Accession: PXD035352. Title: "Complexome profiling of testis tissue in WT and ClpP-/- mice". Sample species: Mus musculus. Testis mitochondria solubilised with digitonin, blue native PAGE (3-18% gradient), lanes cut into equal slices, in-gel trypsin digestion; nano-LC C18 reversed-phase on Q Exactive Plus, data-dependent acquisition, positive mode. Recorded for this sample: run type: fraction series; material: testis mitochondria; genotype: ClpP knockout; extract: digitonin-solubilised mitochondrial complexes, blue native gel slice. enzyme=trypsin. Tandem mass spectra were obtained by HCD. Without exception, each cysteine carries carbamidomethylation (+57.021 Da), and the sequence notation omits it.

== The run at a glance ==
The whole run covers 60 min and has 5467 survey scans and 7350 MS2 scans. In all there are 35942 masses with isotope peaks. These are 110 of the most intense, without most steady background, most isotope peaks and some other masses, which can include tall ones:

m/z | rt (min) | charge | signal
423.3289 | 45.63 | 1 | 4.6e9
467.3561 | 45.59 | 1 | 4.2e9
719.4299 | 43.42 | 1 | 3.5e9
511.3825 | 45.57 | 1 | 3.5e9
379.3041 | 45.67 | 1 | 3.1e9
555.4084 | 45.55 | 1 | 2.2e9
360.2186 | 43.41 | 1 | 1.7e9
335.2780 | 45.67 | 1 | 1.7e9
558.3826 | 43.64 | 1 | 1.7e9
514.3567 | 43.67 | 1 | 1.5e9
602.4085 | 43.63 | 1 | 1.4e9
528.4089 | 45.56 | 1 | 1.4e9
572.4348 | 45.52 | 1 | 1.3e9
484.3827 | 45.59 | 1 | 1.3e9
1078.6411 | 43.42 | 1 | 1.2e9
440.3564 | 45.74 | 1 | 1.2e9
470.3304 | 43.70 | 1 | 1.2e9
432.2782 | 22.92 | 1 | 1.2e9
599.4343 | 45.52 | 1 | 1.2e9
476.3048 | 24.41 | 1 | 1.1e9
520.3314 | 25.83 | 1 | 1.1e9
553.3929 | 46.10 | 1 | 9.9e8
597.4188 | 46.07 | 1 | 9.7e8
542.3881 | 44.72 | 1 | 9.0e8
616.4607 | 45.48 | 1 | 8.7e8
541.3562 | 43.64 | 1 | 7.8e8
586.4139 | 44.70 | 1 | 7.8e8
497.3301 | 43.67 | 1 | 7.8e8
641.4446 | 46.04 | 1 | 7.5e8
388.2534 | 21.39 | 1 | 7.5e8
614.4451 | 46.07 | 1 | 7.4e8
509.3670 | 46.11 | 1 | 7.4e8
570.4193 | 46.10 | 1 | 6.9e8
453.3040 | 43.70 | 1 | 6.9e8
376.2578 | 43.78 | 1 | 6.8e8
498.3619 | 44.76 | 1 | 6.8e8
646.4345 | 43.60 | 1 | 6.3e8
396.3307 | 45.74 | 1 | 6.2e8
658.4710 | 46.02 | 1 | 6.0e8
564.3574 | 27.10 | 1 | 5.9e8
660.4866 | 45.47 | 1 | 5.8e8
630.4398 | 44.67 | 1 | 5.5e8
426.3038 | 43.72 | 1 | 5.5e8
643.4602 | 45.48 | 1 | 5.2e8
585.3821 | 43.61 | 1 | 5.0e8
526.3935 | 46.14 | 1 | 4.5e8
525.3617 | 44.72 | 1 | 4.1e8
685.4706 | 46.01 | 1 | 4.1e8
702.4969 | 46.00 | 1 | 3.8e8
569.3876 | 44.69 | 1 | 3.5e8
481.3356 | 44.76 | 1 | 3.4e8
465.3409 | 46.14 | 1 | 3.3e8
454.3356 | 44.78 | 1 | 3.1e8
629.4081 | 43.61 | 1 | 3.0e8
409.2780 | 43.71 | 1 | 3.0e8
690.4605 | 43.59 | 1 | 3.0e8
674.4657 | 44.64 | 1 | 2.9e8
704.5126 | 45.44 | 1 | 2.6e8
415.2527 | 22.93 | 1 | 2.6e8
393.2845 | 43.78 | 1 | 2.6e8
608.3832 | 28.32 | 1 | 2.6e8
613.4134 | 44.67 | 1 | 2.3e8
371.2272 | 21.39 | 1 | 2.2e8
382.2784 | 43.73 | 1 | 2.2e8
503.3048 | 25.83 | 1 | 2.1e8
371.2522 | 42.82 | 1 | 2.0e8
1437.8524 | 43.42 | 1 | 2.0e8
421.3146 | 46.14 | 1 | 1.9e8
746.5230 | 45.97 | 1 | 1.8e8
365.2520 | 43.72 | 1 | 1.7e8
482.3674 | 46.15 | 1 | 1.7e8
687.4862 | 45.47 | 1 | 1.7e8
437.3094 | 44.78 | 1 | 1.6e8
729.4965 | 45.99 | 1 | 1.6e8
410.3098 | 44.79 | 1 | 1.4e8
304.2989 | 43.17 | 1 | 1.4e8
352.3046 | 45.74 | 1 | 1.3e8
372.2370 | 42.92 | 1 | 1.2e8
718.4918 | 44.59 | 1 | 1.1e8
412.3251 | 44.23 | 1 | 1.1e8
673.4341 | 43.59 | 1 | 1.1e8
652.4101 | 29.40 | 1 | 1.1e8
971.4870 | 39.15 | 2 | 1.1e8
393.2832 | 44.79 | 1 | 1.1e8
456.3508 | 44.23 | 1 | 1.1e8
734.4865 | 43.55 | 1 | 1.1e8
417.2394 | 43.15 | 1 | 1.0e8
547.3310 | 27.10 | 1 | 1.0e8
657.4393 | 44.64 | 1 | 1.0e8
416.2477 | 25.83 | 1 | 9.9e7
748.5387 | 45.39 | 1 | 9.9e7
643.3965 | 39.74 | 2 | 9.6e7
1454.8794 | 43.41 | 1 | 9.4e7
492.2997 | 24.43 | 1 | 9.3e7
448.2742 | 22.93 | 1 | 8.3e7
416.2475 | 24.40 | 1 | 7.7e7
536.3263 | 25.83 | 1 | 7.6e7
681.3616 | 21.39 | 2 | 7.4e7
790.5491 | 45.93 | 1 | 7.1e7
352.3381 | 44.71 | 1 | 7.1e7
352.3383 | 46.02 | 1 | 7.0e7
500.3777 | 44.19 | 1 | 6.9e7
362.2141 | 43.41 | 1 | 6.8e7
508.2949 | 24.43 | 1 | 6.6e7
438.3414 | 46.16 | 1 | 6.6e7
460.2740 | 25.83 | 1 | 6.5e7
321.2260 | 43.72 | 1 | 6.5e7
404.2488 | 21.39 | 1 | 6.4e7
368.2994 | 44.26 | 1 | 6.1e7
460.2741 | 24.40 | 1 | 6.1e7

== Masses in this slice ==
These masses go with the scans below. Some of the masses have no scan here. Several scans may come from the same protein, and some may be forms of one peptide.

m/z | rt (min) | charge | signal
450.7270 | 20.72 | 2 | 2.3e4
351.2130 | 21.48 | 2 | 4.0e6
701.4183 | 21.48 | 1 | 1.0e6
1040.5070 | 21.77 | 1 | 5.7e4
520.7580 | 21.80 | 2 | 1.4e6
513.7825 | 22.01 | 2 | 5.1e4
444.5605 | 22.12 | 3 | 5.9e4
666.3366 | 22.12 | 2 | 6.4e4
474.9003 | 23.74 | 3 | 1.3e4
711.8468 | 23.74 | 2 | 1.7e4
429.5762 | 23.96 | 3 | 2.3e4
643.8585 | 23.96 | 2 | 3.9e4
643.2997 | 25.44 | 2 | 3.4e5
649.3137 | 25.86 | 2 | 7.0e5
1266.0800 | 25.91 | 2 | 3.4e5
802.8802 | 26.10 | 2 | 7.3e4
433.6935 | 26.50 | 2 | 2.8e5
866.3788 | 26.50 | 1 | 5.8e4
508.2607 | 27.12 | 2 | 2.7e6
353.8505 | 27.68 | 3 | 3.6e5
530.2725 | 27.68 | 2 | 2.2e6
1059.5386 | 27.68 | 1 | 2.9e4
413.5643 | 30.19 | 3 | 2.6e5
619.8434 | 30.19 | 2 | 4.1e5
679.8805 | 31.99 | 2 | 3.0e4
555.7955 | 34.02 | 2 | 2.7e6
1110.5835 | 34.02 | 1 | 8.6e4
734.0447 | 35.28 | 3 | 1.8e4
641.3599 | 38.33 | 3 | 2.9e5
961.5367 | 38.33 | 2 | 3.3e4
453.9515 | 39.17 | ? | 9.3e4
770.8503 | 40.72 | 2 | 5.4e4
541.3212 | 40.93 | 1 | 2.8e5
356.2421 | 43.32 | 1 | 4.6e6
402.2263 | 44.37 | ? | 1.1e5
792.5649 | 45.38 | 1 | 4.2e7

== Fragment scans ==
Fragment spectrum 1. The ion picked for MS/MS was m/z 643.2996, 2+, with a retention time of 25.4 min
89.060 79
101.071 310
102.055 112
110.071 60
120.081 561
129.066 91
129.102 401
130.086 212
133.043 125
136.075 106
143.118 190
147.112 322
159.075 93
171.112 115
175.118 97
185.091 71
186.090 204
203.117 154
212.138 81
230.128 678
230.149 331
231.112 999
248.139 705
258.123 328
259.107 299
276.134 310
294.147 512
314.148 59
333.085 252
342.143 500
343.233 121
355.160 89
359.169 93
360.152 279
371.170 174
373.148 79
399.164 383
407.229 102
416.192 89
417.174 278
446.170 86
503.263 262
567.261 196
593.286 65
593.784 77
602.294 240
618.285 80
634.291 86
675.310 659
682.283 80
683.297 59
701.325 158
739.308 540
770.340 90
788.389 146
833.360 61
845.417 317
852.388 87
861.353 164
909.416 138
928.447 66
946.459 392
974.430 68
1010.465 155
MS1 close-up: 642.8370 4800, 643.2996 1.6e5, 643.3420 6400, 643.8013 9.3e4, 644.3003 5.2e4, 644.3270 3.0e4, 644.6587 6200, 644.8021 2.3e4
What each peak is: y1 +K at 147.112 | y2 +M[Oxidation] at 294.147 | y3 +I at 407.229 | y4 +C at 567.261 | y5 +D at 682.283 | y6 +G at 739.308 | y7 +L at 852.388 | y8 +G at 909.416 | y9 +T at 1010.465 | b2 +QF at 276.134 | y1-H2O at 129.102 | y1-NH3 at 130.086 | y2-CH4SO at 230.149 | y3-CH4SO at 343.233 | y4-CH4SO at 503.263 | y5-CH4SO at 618.285 | y6-CH4SO at 675.310 | y7-CH4SO at 788.389 | y8-CH4SO at 845.417 | y9-CH4SO at 946.459 | b2-H2O at 258.123 | b2-NH3 at 259.107 | b3-H2O at 359.169 | b3-NH3 at 360.152 | b4-H2O at 416.192 | b4-NH3 at 417.174 | b7-H2O at 701.325 | b8-H2O at 861.353 | b9-H2O at 974.430 | a1 at 101.071 | a2 at 248.139 | p-H2O++ at 634.291 | internal GL-CO at 143.118 | internal TG at 159.075 | internal GL at 171.112 | internal GDC at 333.085 | internal LGDC at 446.170 | imm F at 120.081 | imm C(cam) at 133.043
Top candidate: QFTGLGDCIM[Oxidation]K
Probability correct: 99%

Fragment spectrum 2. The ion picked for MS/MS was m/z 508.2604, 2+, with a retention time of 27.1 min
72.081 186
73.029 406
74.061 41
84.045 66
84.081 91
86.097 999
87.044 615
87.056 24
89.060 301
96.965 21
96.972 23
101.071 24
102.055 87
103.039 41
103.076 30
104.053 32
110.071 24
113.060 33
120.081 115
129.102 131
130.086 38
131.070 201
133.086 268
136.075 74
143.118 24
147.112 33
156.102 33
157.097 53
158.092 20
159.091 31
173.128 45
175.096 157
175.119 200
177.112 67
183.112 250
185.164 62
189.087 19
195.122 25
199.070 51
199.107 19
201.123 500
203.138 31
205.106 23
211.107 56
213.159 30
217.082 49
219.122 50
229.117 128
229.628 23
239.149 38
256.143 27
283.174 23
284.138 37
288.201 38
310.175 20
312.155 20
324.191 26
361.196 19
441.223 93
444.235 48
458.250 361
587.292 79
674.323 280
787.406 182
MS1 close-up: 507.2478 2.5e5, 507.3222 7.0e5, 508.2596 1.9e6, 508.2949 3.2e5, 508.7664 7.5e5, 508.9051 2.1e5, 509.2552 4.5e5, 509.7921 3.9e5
What each peak is: y1 +R at 175.119 | y2 +W at 361.196 | y3 +P at 458.250 | y4 +E at 587.292 | y5 +S at 674.323 | y6 +L at 787.406 | b2 +EV at 229.117 | y1-NH3 at 158.092 | y3-NH3 at 441.223 | b2-H2O at 211.107 | b3-H2O at 324.191 | a1 at 102.055 | a2 at 201.123 | internal VL-CO at 185.164 | internal SE-CO at 189.087 | internal SE-H2O at 199.070 | internal VL at 213.159 | internal SE at 217.082 | internal PW-CO at 256.143 | internal PW at 284.138 | imm V at 72.081 | imm E-H2O at 84.045 | imm L/I at 86.097 | imm W at 159.091
Top candidate: EVLSEPWR
Probability correct: 90%

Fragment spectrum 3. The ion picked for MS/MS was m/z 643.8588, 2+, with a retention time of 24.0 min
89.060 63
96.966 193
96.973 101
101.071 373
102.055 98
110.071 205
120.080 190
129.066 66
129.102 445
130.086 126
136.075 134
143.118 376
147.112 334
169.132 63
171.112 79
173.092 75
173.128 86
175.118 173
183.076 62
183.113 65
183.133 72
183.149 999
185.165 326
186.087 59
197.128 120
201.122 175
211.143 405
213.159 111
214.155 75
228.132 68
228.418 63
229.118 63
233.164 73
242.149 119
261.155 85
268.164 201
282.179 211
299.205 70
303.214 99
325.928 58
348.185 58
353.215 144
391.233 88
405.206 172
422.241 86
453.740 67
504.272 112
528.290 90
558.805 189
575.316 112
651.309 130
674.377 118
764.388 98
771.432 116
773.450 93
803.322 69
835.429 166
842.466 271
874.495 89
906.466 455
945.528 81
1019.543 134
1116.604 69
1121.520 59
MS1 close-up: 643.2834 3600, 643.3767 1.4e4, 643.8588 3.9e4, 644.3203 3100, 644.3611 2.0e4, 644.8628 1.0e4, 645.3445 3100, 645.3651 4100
What each peak is: y1 +K at 147.112 | y3 +M[Oxidation]K at 422.241 | y5 +ND at 651.309 | y6 +I at 764.388 | y7 +A at 835.429 | y8 +A at 906.466 | y8++ at 453.740 | y9 +I at 1019.543 | y10 +P at 1116.604 | y10++ at 558.805 | b2 +GL at 171.112 | b3 +P at 268.164 | y1-H2O at 129.102 | y1-NH3 at 130.086 | y7-CH4SO at 771.432 | y8-CH4SO at 842.466 | a2 at 143.118 | internal PIA at 282.179 | internal PIAA at 353.215
Top candidate: GLPIAAINDM[Oxidation]KK
Probability correct: 99%

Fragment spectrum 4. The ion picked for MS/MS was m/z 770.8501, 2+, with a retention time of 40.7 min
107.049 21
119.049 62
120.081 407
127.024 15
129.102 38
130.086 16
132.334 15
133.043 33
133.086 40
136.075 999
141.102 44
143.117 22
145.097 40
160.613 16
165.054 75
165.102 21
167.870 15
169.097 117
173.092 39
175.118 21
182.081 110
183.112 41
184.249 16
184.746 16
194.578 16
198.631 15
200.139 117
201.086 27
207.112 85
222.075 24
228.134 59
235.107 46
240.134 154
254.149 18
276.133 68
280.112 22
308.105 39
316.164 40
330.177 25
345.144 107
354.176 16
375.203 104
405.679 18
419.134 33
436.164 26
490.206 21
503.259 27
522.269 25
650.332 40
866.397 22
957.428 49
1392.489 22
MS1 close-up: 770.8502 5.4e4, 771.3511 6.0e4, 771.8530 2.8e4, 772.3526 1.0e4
What each peak is: y1 +Y at 182.081 | y2 +Y at 345.144 | b2 +NL at 228.134 | b3 +F at 375.203 | b4 +Q at 503.259 | b5 +F at 650.332 | b7 +CF at 957.428 | a2 at 200.139 | internal PA-CO at 141.102 | internal PA at 169.097 | internal AY-CO at 207.112 | internal AY at 235.107 | internal PAA at 240.134 | internal FQ at 276.133 | internal FC-CO at 280.112 | internal FC at 308.105 | internal FPA at 316.164 | internal QFC at 436.164 | imm F at 120.081 | imm C(cam) at 133.043 | imm Y at 136.075
Top candidate: NLFQFCFPAAYY
Probability correct: 99%

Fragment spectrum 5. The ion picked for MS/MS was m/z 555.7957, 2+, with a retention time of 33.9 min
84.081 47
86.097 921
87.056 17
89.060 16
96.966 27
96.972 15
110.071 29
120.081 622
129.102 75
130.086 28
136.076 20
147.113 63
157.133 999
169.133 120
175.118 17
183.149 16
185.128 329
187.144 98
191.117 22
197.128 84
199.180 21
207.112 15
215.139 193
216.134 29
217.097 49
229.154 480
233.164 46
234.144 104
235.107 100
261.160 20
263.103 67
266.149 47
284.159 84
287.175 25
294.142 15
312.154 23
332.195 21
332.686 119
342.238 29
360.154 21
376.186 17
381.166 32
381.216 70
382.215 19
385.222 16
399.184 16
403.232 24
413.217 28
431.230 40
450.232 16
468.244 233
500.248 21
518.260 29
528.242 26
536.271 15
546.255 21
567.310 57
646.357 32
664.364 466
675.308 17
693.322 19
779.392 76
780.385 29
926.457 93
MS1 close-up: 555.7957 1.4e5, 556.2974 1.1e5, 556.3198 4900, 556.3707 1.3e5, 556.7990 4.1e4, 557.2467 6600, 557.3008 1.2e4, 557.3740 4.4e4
What each peak is: y1 +K at 147.113 | y2 +S at 234.144 | y3 +F at 381.216 | y4 +S at 468.244 | y5 +V at 567.310 | y5++ at 284.159 | y6 +P at 664.364 | y6++ at 332.686 | y7 +D at 779.392 | y8 +F at 926.457 | b2 +AL at 185.128 | b3 +F at 332.195 | y1-H2O at 129.102 | y1-NH3 at 130.086 | y2-H2O at 216.134 | y4-H2O at 450.232 | y6-H2O at 646.357 | a2 at 157.133 | internal PV-CO at 169.133 | internal PV at 197.128 | internal SF-CO at 207.112 | internal SF-H2O at 217.097 | internal LF-CO at 233.164 | internal SF at 235.107 | internal LF at 261.160 | internal FD at 263.103 | internal DPV at 312.154 | internal FDP at 360.154 | internal LFD at 376.186 | internal DPVS at 399.184 | internal PVSF at 431.230 | internal PVSFS at 518.260 | imm K-NH3 at 84.081 | imm L/I at 86.097 | imm F at 120.081
Top candidate: ALFDPVSFSK
Probability correct: 99%

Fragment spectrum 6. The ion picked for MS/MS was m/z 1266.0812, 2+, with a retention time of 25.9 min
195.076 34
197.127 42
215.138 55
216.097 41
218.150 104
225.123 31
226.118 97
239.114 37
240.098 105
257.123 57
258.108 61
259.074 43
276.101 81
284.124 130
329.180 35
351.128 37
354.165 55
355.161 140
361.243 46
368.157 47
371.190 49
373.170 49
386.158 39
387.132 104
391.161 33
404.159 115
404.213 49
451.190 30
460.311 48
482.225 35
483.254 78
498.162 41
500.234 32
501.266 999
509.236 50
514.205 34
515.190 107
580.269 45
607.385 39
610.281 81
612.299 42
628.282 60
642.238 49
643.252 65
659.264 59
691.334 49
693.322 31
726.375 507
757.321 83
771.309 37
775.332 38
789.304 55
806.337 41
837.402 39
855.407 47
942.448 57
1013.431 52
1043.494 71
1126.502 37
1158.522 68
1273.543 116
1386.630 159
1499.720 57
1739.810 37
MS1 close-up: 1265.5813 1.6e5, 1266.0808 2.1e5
What each peak is: y2 +AK at 218.150 | y4 +GE at 404.213 | y5 +P at 501.266 | y7 +PQ at 726.375 | y8 +E at 855.407 | y9 +S at 942.448 | y10 +T at 1043.494 | y11 +D at 1158.522 | y12 +D at 1273.543 | y13 +L at 1386.630 | y14 +I at 1499.720 | b4 at 500.234 | b5 +Q at 628.282 | b6 +M[Oxidation] at 775.332 | y3-H2O at 329.180 | y5-H2O at 483.254 | y6-NH3 at 612.299 | y8-H2O at 837.402 | b2-H2O at 225.123 | b3-H2O at 354.165 | b4-H2O at 482.225 | b5-H2O at 610.281 | b6-H2O at 757.321 | b8-H2O at 1013.431 | b9-H2O at 1126.502 | a2 at 215.138 | internal PQ at 226.118 | internal EQ-H2O at 240.098 | internal QQ at 257.123 | internal EQ at 258.108 | internal QM[Oxidation] at 276.101 | internal PGE at 284.124 | internal EPQ at 355.161 | internal LEQ at 371.190 | internal QQM[Oxidation] at 404.159 | internal PQPGE at 509.236 | internal PQPGEA at 580.269
Top candidate: ELEQQM[Oxidation]QQILDDTSEPQPGEAK isolated at M+1
Probability correct: 99%

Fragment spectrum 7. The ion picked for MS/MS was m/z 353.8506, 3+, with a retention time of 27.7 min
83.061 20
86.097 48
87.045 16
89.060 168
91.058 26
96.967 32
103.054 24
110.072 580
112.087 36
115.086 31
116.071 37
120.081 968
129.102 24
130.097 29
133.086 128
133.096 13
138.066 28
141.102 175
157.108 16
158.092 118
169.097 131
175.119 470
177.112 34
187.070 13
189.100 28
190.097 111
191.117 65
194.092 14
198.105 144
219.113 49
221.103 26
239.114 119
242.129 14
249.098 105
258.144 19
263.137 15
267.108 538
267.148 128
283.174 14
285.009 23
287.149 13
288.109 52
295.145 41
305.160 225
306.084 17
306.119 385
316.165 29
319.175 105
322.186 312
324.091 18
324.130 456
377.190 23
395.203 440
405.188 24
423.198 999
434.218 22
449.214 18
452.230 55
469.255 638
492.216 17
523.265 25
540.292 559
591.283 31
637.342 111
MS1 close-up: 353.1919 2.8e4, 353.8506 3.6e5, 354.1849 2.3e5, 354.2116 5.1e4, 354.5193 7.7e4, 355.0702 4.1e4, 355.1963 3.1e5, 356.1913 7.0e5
What each peak is: y1 +R at 175.119 | y2 +F at 322.186 | y3 +F at 469.255 | y4 +A at 540.292 | y5 +P at 637.342 | y5++ at 319.175 | b2 +HE at 267.108 | b3 +G at 324.130 | b4 +V at 423.198 | b6 +PA at 591.283 | y1-H2O at 157.108 | y1-NH3 at 158.092 | y2-NH3 at 305.160 | y3-NH3 at 452.230 | y4-NH3 at 523.265 | b2-H2O at 249.098 | b3-H2O at 306.119 | b4-H2O at 405.188 | a2 at 239.114 | a4 at 395.203 | internal PA-CO at 141.102 | internal PA at 169.097 | internal EG at 187.070 | internal AF-CO at 191.117 | internal AF at 219.113 | internal FF-CO at 267.148 | internal FF at 295.145 | internal PAF at 316.165 | imm H at 110.072 | imm R-NH3 at 112.087 | imm F at 120.081
Top candidate: HEGVPAFFR
Probability correct: 99%

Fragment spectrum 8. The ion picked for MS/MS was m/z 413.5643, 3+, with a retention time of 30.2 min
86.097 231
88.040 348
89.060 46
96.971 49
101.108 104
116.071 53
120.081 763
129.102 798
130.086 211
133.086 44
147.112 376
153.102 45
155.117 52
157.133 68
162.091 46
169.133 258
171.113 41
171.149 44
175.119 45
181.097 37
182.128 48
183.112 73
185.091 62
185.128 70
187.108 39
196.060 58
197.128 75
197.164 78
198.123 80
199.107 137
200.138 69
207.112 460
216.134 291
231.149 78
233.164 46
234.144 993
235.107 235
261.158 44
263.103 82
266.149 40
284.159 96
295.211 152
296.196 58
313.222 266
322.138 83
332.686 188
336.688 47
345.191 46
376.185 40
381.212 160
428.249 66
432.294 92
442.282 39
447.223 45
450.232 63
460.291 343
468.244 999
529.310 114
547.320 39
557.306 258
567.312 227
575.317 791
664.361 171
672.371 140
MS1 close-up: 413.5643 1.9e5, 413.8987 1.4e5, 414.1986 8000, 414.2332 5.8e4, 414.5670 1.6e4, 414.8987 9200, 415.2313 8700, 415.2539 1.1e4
Relative to scan 5, this peptide measures about 128.09 Da heavier. Recurring here: scan 5's y1, y2, y3, y4, y5, y5++, y6 and y6++. Moved by the same mass: that scan's b2 to 313.222 (b3 here), b3 to 460.291 (b4 here).
What each peak is: y1 +K at 147.112 | y2 +S at 234.144 | y3 +F at 381.212 | y4 +S at 468.244 | y5 +V at 567.312 | y5++ at 284.159 | y6 +P at 664.361 | y6++ at 332.686 | b2 +KA at 200.138 | b3 +L at 313.222 | b4 +F at 460.291 | b5 +D at 575.317 | b6 +P at 672.371 | b6++ at 336.688 | y1-H2O at 129.102 | y1-NH3 at 130.086 | y2-H2O at 216.134 | y4-H2O at 450.232 | b2-H2O at 182.128 | b2-NH3 at 183.112 | b3-H2O at 295.211 | b3-NH3 at 296.196 | b4-H2O at 442.282 | b5-H2O at 557.306 | a1 at 101.108 | a4 at 432.294 | a5 at 547.320 | internal AL-CO at 157.133 | internal PV-CO at 169.133 | internal AL at 185.128 | internal VS at 187.108 | internal PV at 197.128 | internal SF-CO at 207.112 | internal LF-CO at 233.164 | internal SF at 235.107 | internal LF at 261.158 | internal FD at 263.103 | internal SFS at 322.138 | internal LFD at 376.185 | internal ALFD at 447.223 | imm L/I at 86.097 | imm D at 88.040 | imm F at 120.081
Top candidate: KALFDPVSFSK
Probability correct: 99%

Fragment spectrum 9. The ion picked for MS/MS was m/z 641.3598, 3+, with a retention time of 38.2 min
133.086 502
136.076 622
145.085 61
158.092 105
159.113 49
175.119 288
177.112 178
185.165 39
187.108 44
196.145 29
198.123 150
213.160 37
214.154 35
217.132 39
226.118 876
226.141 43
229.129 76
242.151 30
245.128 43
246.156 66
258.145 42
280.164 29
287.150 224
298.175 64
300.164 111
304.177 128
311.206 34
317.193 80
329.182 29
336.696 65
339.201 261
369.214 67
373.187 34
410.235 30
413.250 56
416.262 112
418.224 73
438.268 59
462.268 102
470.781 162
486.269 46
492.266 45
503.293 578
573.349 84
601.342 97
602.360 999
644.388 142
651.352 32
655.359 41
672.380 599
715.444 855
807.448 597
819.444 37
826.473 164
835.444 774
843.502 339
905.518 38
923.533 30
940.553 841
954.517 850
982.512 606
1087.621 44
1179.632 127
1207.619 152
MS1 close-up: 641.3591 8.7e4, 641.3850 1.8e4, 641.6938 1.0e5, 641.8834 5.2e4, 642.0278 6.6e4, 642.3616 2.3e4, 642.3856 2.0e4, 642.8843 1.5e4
What each peak is: y1 +R at 175.119 | y2 +A at 246.156 | y3 +A at 317.193 | y4 +V at 416.262 | y5 +S at 503.293 | y6 +V at 602.360 | y7 +I at 715.444 | y8 +Q at 843.502 | y9 +P at 940.553 | y9++ at 470.781 | y10 +F at 1087.621 | b2 +FR at 304.177 | b5 +PSI at 601.342 | b6 +A at 672.380 | b6++ at 336.696 | b7 +Y at 835.444 | b7++ at 418.224 | b8 +F at 982.512 | b10 +PQ at 1207.619 | y1-NH3 at 158.092 | y2-NH3 at 229.129 | y3-NH3 at 300.164 | y5-NH3 at 486.269 | y8-NH3 at 826.473 | y8-H2O++ at 413.250 | y9-NH3 at 923.533 | y9-NH3++ at 462.268 | b2-NH3 at 287.150 | b6-NH3 at 655.359 | a5 at 573.349 | a6 at 644.388 | a7 at 807.448 | a8 at 954.517 | a10 at 1179.632 | internal VS-CO at 159.113 | internal IV-CO at 185.165 | internal VS at 187.108 | internal PQ-CO at 198.123 | internal IV at 213.160 | internal QI-CO at 214.154 | internal FP-CO at 217.132 | internal PQ at 226.118 | internal QI at 242.151 | internal FP at 245.128 | internal SVA at 258.145 | internal PSI-H2O at 280.164 | internal PSI at 298.175 | internal SVAA at 329.182 | internal PQI at 339.201 | internal PSIA at 369.214 | internal FPQ at 373.187 | internal PQIV at 438.268 | imm Y at 136.076
Top candidate: FRPSIAYFPQIVSVAAR
Probability correct: 99%

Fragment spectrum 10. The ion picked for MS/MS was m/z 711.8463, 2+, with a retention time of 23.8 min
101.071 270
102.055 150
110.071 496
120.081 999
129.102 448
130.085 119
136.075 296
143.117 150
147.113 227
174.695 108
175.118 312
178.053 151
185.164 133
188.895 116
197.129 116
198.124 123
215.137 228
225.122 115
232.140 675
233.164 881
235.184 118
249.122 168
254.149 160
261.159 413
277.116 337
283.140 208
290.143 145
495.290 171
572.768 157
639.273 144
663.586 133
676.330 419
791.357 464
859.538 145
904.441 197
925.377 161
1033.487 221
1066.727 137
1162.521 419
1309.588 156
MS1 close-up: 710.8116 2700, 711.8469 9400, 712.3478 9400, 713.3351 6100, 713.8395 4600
What each peak is: y1 +R at 175.118 | y2 +G at 232.140 | y6 at 676.330 | y7 +D at 791.357 | y8 +L at 904.441 | y9 +E at 1033.487 | y10 +E at 1162.521 | y11 +F at 1309.588 | b2 +LF at 261.159 | y10-H2O++ at 572.768 | a2 at 233.164 | internal FE-CO at 249.122 | internal FE at 277.116 | imm E at 102.055 | imm F at 120.081
Top candidate: LFEELDSNKDGR
Probability correct: 99%

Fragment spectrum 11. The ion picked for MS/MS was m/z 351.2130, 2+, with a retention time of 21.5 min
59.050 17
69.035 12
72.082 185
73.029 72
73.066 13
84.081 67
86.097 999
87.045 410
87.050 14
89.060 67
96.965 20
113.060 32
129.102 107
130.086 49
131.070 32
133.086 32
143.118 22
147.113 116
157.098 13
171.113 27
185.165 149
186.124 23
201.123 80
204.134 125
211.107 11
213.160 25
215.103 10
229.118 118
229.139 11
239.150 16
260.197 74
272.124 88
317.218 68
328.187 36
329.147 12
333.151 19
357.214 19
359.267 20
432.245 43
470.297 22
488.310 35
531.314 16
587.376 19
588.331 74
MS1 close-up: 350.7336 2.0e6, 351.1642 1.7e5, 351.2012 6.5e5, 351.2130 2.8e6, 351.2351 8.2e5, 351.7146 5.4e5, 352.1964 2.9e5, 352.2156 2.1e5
What each peak is: y1 +K at 147.113 | y2 +G at 204.134 | y3 +I at 317.218 | y4 +D at 432.245 | y5 +V at 531.314 | y6 +G at 588.331 | b2 +LG at 171.113 | y1-H2O at 129.102 | y1-NH3 at 130.086 | y2-H2O at 186.124 | a2 at 143.118 | internal GV at 157.098 | internal DI-CO at 201.123 | internal VD at 215.103 | internal DI at 229.118 | internal GVD at 272.124 | internal VDI at 328.187 | imm V at 72.082 | imm K-NH3 at 84.081 | imm L/I at 86.097
Top candidate: LGVDIGK
Probability correct: 99%

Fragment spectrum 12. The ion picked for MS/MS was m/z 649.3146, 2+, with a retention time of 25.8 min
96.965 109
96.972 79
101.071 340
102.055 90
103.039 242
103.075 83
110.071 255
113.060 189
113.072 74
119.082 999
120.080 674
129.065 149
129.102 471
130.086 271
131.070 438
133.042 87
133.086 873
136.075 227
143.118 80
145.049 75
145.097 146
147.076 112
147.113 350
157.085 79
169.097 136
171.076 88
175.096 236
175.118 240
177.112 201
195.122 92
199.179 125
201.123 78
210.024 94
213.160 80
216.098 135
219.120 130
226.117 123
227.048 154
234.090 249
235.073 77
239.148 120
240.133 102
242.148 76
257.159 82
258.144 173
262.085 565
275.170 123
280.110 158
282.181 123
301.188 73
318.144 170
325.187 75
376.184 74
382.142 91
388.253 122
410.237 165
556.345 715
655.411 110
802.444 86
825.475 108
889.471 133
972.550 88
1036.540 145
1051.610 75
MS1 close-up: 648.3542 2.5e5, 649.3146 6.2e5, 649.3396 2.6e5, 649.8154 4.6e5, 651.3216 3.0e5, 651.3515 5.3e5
What each peak is: y1 +K at 147.113 | y2 +Q at 275.170 | y3 +L at 388.253 | y5 +PA at 556.345 | y6 +V at 655.411 | y7 +M[Oxidation] at 802.444 | y8 +S at 889.471 | y9 +F at 1036.540 | b2 +TC at 262.085 | y1-H2O at 129.102 | y1-NH3 at 130.086 | y2-H2O at 257.159 | y2-NH3 at 258.144 | y8-CH4SO at 825.475 | y9-CH4SO at 972.550 | a2 at 234.090 | internal PAL at 282.181 | internal FSM[Oxidation] at 382.142 | internal PALQ at 410.237 | imm Q at 101.071 | imm F at 120.080 | imm C(cam) at 133.042
Top candidate: TCFSM[Oxidation]VPALQK
Probability correct: 99%

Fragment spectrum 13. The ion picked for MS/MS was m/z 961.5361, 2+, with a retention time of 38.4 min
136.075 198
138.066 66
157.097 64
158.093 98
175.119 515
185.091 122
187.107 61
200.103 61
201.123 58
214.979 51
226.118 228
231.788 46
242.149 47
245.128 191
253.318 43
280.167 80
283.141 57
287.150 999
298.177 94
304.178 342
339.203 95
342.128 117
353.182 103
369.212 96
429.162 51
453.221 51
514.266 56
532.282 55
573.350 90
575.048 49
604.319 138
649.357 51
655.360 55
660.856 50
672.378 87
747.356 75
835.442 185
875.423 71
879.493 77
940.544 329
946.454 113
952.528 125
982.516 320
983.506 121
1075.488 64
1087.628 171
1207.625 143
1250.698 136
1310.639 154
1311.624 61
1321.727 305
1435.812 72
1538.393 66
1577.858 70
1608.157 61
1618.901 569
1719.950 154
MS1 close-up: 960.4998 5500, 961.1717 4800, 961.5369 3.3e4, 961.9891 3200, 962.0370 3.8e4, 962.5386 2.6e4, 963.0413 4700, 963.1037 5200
The same neutral mass as scan 9, at another charge and at about the same time. Recurring here: that scan's b2, b6, b7, b8, b10, y1, y9 and y10.
What each peak is: y1 +R at 175.119 | y9 at 940.544 | y10 +F at 1087.628 | y11 +Y at 1250.698 | y12 +A at 1321.727 | y15 +PSI at 1618.901 | b2 +FR at 304.178 | b6 at 672.378 | b7 +Y at 835.442 | b8 +F at 982.516 | b10 +PQ at 1207.625 | b10++ at 604.319 | b11++ +I at 660.856 | y1-NH3 at 158.093 | y16-NH3++ at 879.493 | b2-NH3 at 287.150 | b6-NH3 at 655.360 | p-H2O++ at 952.528 | internal PS-CO at 157.097 | internal PS at 185.091 | internal VS at 187.107 | internal SI at 201.123 | internal PQ at 226.118 | internal QI at 242.149 | internal FP at 245.128 | internal PSI-H2O at 280.167 | internal PSI at 298.177 | internal PQI at 339.203 | internal PSIA at 369.212 | imm Y at 136.075
Top candidate: FRPSIAYFPQIVSVAAR
Probability correct: 99%

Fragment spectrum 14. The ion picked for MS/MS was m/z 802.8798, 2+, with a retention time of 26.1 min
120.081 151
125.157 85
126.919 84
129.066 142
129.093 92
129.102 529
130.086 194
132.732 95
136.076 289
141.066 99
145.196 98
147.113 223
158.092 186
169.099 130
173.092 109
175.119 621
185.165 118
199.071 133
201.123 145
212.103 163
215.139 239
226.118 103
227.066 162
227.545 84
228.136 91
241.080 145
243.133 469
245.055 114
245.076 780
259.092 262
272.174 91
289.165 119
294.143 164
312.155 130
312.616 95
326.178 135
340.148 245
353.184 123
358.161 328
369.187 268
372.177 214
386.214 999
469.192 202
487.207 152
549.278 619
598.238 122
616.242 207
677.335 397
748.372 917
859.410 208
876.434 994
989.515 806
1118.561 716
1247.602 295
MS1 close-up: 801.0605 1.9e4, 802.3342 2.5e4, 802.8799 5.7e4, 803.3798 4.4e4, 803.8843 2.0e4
What each peak is: y1 +R at 175.119 | y2 +N at 289.165 | y3 +P at 386.214 | y4 +Y at 549.278 | y5 +Q at 677.335 | y6 +A at 748.372 | y7 +Q at 876.434 | y8 +L at 989.515 | y9 +E at 1118.561 | y10 +E at 1247.602 | b2 +ED at 245.076 | b3 +L at 358.161 | b4 +E at 487.207 | b5 +E at 616.242 | y1-NH3 at 158.092 | y3-NH3 at 369.187 | y7-NH3 at 859.410 | b2-H2O at 227.066 | b3-H2O at 340.148 | b4-H2O at 469.192 | b5-H2O at 598.238 | internal PN at 212.103 | internal LE-CO at 215.139 | internal EE-H2O at 241.080 | internal LE at 243.133 | internal EE at 259.092 | internal LEE at 372.177 | imm Y at 136.076
Top candidate: EDLEELQAQYPNR
Probability correct: 99%

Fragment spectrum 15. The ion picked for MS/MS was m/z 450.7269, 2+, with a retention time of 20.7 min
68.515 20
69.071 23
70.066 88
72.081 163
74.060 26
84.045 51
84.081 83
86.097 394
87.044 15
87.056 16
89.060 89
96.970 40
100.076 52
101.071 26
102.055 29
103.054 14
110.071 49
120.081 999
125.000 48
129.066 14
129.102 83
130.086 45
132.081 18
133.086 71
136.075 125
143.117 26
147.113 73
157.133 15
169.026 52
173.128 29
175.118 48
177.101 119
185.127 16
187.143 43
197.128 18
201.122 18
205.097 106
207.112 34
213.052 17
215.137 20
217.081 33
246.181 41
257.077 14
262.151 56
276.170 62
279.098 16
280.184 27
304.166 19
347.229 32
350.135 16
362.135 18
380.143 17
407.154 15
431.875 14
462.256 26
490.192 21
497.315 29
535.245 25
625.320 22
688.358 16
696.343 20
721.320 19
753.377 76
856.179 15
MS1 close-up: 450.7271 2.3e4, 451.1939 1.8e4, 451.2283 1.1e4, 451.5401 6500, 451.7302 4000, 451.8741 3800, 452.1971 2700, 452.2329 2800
What each peak is: y1 +K at 147.113 | y2 +V at 246.181 | y3 +T at 347.229 | y4 +D at 462.256 | y5 +Y at 625.320 | y7 +GA at 753.377 | b2 +FG at 205.097 | y1-H2O at 129.102 | y1-NH3 at 130.086 | a2 at 177.101 | internal GA-CO at 101.071 | internal GA at 129.066 | internal TV-CO at 173.128 | internal TV at 201.122 | internal DT at 217.081 | internal YD at 279.098 | internal AYD at 350.135 | internal YDT-H2O at 362.135 | internal YDT at 380.143 | internal GAYD at 407.154 | imm V at 72.081 | imm T at 74.060 | imm K-NH3 at 84.081 | imm F at 120.081 | imm Y at 136.075
Top candidate: FGAYDTVK
Probability correct: 98%

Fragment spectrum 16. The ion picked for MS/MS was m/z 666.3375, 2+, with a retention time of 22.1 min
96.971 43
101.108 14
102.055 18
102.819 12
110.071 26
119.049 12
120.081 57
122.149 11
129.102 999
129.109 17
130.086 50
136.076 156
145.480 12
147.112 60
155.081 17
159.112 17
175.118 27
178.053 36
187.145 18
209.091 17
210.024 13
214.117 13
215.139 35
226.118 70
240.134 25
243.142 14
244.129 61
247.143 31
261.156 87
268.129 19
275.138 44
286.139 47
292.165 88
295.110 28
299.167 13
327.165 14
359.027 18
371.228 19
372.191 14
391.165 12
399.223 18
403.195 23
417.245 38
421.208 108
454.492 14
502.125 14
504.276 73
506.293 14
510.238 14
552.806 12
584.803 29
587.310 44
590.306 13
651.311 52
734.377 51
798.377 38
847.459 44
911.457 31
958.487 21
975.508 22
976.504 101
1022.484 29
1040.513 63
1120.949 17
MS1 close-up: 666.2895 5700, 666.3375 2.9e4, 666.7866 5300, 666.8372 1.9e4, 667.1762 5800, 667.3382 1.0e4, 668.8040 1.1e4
What each peak is: y1 +K at 147.112 | y2 +N at 261.156 | y4 +GV at 417.245 | y5 +S at 504.276 | y6 +M[Oxidation] at 651.311 | y7 +F at 798.377 | y8 +L at 911.457 | y9 +E at 1040.513 | y10++ +K at 584.803 | b2 +YK at 292.165 | b3 +E at 421.208 | y1-H2O at 129.102 | y1-NH3 at 130.086 | y2-NH3 at 244.129 | y6-CH4SO at 587.310 | y7-CH4SO at 734.377 | y8-CH4SO at 847.459 | y9-CH4SO at 976.504 | y9-H2O at 1022.484 | y10-CH4SO++ at 552.806 | b2-NH3 at 275.138 | b3-H2O at 403.195 | internal KEL at 371.228 | internal M[Oxidation]SGV at 391.165 | imm K at 101.108 | imm E at 102.055 | imm F at 120.081 | imm Y at 136.076
Top candidate: YKELFM[Oxidation]SGVNK
Probability correct: 99%

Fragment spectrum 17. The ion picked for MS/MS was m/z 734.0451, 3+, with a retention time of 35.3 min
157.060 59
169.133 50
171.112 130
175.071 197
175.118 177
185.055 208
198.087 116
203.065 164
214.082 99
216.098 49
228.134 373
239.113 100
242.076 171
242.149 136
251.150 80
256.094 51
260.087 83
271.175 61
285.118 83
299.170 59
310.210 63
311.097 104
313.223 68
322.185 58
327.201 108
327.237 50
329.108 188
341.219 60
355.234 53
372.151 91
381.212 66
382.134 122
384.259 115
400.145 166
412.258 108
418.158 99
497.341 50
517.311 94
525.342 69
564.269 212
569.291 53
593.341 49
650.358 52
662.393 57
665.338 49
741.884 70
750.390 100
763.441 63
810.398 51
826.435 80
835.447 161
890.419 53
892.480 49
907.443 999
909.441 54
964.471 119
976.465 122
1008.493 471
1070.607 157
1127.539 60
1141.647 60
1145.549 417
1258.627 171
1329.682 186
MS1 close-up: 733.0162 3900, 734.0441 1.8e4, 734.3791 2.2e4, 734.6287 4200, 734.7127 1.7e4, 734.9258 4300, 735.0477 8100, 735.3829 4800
What each peak is: y1 +R at 175.118 | y5 at 650.358 | y6 +C at 810.398 | y7 +P at 907.443 | y8 +T at 1008.493 | y9 +H at 1145.549 | y10 +L at 1258.627 | y11 +A at 1329.682 | y11++ at 665.338 | y13++ +GI at 750.390 | y15++ +GL at 835.447 | b2 +DS at 203.065 | b3 +G at 260.087 | b5 +SA at 418.158 | y2-NH3 at 271.175 | y7-NH3 at 890.419 | y9-H2O at 1127.539 | y9-H2O++ at 564.269 | y13-NH3++ at 741.884 | y15-H2O++ at 826.435 | b2-H2O at 185.055 | b3-H2O at 242.076 | b4-H2O at 329.108 | b5-H2O at 400.145 | a2 at 175.071 | internal LG at 171.112 | internal GSA-H2O at 198.087 | internal GSA at 216.098 | internal GLG at 228.134 | internal HT at 239.113 | internal QI at 242.149 | internal LH at 251.150 | internal ALH at 322.185 | internal LGLG at 341.219 | internal ALGL at 355.234
Top candidate: DSGSALGLGIALHTPCYAQIR
Probability correct: 99%

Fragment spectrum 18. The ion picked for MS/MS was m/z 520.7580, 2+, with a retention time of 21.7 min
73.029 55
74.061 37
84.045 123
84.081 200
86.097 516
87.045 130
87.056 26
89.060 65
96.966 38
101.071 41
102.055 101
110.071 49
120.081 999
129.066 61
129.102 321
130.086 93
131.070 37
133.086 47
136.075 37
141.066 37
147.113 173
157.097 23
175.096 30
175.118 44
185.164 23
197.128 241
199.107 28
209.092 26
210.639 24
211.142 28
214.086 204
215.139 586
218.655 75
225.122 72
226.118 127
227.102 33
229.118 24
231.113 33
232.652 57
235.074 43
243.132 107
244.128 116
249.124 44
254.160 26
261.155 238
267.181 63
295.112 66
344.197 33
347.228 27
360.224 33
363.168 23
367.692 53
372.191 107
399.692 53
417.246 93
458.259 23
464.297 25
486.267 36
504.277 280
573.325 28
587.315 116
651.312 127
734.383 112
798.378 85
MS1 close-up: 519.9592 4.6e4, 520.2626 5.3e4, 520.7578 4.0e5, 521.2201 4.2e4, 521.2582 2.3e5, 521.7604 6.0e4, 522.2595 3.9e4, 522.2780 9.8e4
Against scan 16, this peptide measures about 291.16 Da lighter. Recurring here: scan 16's y1, y2, y4, y5, y6 and y7.
What each peak is: y1 +K at 147.113 | y2 +N at 261.155 | y3 +V at 360.224 | y4 +G at 417.246 | y5 +S at 504.277 | y6 +M[Oxidation] at 651.312 | y7 +F at 798.378 | y7++ at 399.692 | b2 +EL at 243.132 | y1-H2O at 129.102 | y1-NH3 at 130.086 | y2-NH3 at 244.128 | y5-H2O at 486.267 | y6-CH4SO at 587.315 | y7-CH4SO at 734.383 | y7-CH4SO++ at 367.692 | b2-H2O at 225.122 | b3-H2O at 372.191 | a1 at 102.055 | a2 at 215.139 | internal GV at 157.097 | internal M[Oxidation]S at 235.074 | internal FM[Oxidation] at 295.112 | imm E-H2O at 84.045 | imm K-NH3 at 84.081 | imm L/I at 86.097 | imm N at 87.056 | imm F at 120.081
Top candidate: ELFM[Oxidation]SGVNK
Probability correct: 99%

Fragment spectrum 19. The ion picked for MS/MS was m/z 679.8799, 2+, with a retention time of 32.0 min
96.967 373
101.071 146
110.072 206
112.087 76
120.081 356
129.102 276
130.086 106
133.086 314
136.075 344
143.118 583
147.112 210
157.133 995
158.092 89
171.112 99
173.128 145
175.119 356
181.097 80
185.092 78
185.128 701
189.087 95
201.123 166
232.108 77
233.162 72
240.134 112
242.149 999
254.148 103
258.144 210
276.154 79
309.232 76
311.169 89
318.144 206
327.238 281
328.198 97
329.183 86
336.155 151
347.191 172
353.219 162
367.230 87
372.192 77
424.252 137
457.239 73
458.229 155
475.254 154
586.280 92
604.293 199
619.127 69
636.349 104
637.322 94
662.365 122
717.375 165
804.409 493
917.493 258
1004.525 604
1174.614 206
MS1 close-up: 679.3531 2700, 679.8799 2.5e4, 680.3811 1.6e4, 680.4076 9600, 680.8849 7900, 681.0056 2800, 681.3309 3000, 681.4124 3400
What each peak is: y1 +K at 147.112 | y2 +E at 276.154 | y3 +A at 347.191 | y4 +Q at 475.254 | y5 +E at 604.293 | y6 +L at 717.375 | y7 +S at 804.409 | y8 +I at 917.493 | y9 +S at 1004.525 | y11 +GI at 1174.614 | b2 +AL at 185.128 | b3 +G at 242.149 | y1-H2O at 129.102 | y1-NH3 at 130.086 | y2-H2O at 258.144 | y3-H2O at 329.183 | y4-H2O at 457.239 | y4-NH3 at 458.229 | y5-H2O at 586.280 | b5-H2O at 424.252 | a2 at 157.133 | internal LG-CO at 143.118 | internal LG at 171.112 | internal IS-CO at 173.128 | internal IS at 201.123 | imm Q at 101.071
Top candidate: ALGISISLEQAEK
Probability correct: 99%

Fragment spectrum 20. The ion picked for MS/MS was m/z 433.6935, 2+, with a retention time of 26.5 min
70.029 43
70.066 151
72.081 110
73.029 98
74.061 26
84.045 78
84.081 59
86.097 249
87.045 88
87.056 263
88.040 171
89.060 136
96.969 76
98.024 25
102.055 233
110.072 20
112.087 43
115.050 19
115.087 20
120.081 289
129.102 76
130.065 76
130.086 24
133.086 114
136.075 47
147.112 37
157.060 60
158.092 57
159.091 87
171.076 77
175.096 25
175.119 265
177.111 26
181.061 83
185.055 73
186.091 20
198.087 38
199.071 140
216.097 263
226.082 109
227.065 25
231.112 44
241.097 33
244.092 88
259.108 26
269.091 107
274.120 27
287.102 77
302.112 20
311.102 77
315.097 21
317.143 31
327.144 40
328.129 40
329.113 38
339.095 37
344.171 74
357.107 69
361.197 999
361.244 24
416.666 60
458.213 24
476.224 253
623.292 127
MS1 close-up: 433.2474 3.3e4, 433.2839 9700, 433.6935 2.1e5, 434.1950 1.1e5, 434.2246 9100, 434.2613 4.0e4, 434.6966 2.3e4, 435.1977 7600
What each peak is: y1 +R at 175.119 | y4 +PGM[Oxidation] at 476.224 | y5 +F at 623.292 | b2 +QD at 244.092 | y1-NH3 at 158.092 | b2-H2O at 226.082 | b2-NH3 at 227.065 | a2 at 216.097 | imm P at 70.066 | imm Q-NH3 at 84.045 | imm D at 88.040 | imm R-NH3 at 112.087 | imm F at 120.081
Top candidate: QDFPGM[Oxidation]R
Probability correct: 85%
Runners-up: QDFP[Oxidation]GMR (prob. 5%)

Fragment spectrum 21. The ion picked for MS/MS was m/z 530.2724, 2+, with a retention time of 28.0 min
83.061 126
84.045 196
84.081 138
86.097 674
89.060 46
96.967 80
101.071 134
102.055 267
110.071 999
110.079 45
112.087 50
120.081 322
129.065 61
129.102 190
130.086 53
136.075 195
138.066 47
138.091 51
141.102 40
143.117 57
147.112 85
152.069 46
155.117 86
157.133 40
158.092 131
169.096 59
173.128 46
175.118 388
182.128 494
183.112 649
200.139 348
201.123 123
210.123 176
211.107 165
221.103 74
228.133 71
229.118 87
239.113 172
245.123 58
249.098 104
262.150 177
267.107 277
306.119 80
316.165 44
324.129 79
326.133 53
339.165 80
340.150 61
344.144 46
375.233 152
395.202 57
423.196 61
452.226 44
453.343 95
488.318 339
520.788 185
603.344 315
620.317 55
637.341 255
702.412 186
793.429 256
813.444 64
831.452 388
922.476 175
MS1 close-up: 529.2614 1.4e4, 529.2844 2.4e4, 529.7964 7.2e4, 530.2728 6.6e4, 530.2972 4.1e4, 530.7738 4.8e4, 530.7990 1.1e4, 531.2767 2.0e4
Same neutral mass as scan 7, in a different charge state and at about the same time. The peaks in common include that scan's b2, b3, b4, y1 and y5.
What each peak is: y1 +R at 175.118 | y5 at 637.341 | y7 +GV at 793.429 | y8 +E at 922.476 | b2 +HE at 267.107 | b3 +G at 324.129 | b4 +V at 423.196 | y1-NH3 at 158.092 | y3-NH3 at 452.226 | y5-NH3 at 620.317 | b2-H2O at 249.098 | b3-H2O at 306.119 | a2 at 239.113 | a4 at 395.202 | internal PAF at 316.165 | imm E-H2O at 84.045 | imm E at 102.055 | imm H at 110.071 | imm R-NH3 at 112.087 | imm F at 120.081
Top candidate: HEGVPAFFR
Probability correct: 99%
Apparently also in the isolation window: QVEVDLLSR, 2+, precursor 529.80. Ions: b2 at 228.133 | y2 at 262.150 | y3 at 375.233 | y4 at 488.318 | y5 at 603.344 | y6 at 702.412 | y7 at 831.452

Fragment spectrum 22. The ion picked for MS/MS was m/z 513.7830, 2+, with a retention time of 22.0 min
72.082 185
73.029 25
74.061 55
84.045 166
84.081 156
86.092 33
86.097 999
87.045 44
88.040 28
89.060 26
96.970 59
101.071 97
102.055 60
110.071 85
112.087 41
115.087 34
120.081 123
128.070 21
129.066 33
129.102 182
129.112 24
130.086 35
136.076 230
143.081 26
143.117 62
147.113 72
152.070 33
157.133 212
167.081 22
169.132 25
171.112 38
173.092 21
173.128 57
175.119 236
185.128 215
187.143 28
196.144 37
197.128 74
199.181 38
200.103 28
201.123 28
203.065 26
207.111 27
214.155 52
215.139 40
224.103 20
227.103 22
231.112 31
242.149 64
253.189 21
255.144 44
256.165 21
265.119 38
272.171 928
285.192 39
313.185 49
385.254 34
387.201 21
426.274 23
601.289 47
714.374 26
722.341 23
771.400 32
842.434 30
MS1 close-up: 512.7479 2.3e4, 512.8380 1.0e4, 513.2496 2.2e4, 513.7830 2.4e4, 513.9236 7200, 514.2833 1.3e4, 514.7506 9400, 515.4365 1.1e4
What each peak is: y1 +R at 175.119 | y2 +P at 272.171 | y3 +L at 385.254 | y7 at 842.434 | b2 +AL at 185.128 | y2-NH3 at 255.144 | a2 at 157.133 | internal QA at 200.103 | imm E-H2O at 84.045 | imm L/I at 86.097 | imm Q at 101.071 | imm E at 102.055 | imm R-NH3 at 112.087 | imm R at 129.112
Top candidate: ALEQAELPR
Probability correct: 85%

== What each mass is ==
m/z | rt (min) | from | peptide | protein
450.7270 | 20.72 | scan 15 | FGAYDTVK | Slc25a31
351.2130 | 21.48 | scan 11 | LGVDIGK | Slc25a31
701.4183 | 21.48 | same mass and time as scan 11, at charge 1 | LGVDIGK | Slc25a31
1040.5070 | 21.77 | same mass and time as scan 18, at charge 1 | ELFM[Oxidation]SGVNK | Slc25a31
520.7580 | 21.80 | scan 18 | ELFM[Oxidation]SGVNK | Slc25a31
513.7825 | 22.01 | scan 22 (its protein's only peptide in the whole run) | ALEQAELPR | Oaf (rests on one peptide)
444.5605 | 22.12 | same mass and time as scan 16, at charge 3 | YKELFM[Oxidation]SGVNK | Slc25a31
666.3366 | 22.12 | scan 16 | YKELFM[Oxidation]SGVNK | Slc25a31
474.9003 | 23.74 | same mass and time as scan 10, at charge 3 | LFEELDSNKDGR | Slc25a23
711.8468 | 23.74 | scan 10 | LFEELDSNKDGR | Slc25a23
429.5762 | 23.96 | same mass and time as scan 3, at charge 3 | GLPIAAINDM[Oxidation]KK | Mpc1
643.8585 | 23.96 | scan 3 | GLPIAAINDM[Oxidation]KK | Mpc1
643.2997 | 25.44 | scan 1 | QFTGLGDCIM[Oxidation]K | Slc25a31
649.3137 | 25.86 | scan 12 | TCFSM[Oxidation]VPALQK | Isoc2a
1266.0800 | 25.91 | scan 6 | ELEQQM[Oxidation]QQILDDTSEPQPGEAK isolated at M+1 | Cpt1a
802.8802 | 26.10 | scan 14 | EDLEELQAQYPNR | Cyb5r1
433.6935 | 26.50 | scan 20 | QDFPGM[Oxidation]R (site uncertain) | Ehd1 (or a close relative)
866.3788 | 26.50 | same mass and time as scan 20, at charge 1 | QDFPGM[Oxidation]R (site uncertain) | Ehd1 (or a close relative)
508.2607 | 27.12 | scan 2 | EVLSEPWR | Cpt1a
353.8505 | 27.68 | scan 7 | HEGVPAFFR | Slc25a31
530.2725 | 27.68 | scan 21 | HEGVPAFFR | Slc25a31
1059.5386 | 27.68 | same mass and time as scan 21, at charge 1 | HEGVPAFFR | Slc25a31
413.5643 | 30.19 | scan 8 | KALFDPVSFSK | Slc25a31
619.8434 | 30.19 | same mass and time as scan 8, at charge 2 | KALFDPVSFSK | Slc25a31
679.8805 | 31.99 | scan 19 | ALGISISLEQAEK | Slc25a23
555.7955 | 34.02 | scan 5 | ALFDPVSFSK | Slc25a31
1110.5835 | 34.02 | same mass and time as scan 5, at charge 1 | ALFDPVSFSK | Slc25a31
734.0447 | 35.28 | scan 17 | DSGSALGLGIALHTPCYAQIR | G6pc3
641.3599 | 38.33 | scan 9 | FRPSIAYFPQIVSVAAR | Isoc2a
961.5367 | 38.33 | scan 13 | FRPSIAYFPQIVSVAAR | Isoc2a
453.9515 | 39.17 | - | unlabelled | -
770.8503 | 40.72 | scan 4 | NLFQFCFPAAYY | G6pc3
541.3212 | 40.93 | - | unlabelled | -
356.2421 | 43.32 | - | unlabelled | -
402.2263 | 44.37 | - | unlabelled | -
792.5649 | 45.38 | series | probably a PEG-type polymer or detergent, one of a series with steps of C2H4O | -

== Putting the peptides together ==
- Scans 1, 5, 7, 8, 11, 15, 16, 18 and 21: 8 peptides of ADP/ATP translocase 4 (Slc25a31, Q3V132). These scans cover residues 13-23, 108-118, 154-160, 166-176, 205-212 and 275-283 of its 320 residues.
- Scans 2 and 6: 2 peptides of Carnitine O-palmitoyltransferase 1, liver isoform (Cpt1a, P97742). These scans cover residues 358-379 and 676-683 of its 773 residues.
- Scans 4 and 17: 2 peptides of Glucose-6-phosphatase 3 (G6pc3, Q6NSQ9). These scans cover residues 37-48 and 254-274 of its 346 residues.
- Scans 9, 12 and 13: 2 peptides of Isochorismatase domain-containing protein 2A (Isoc2a, P85094). These scans cover residues 27-43 and 83-93 of its 206 residues.
- Scans 10 and 19: 2 peptides of Mitochondrial adenyl nucleotide antiporter SLC25A23 (Slc25a23, Q6GQS1). These scans cover residues 17-28 and 107-119 of its 467 residues.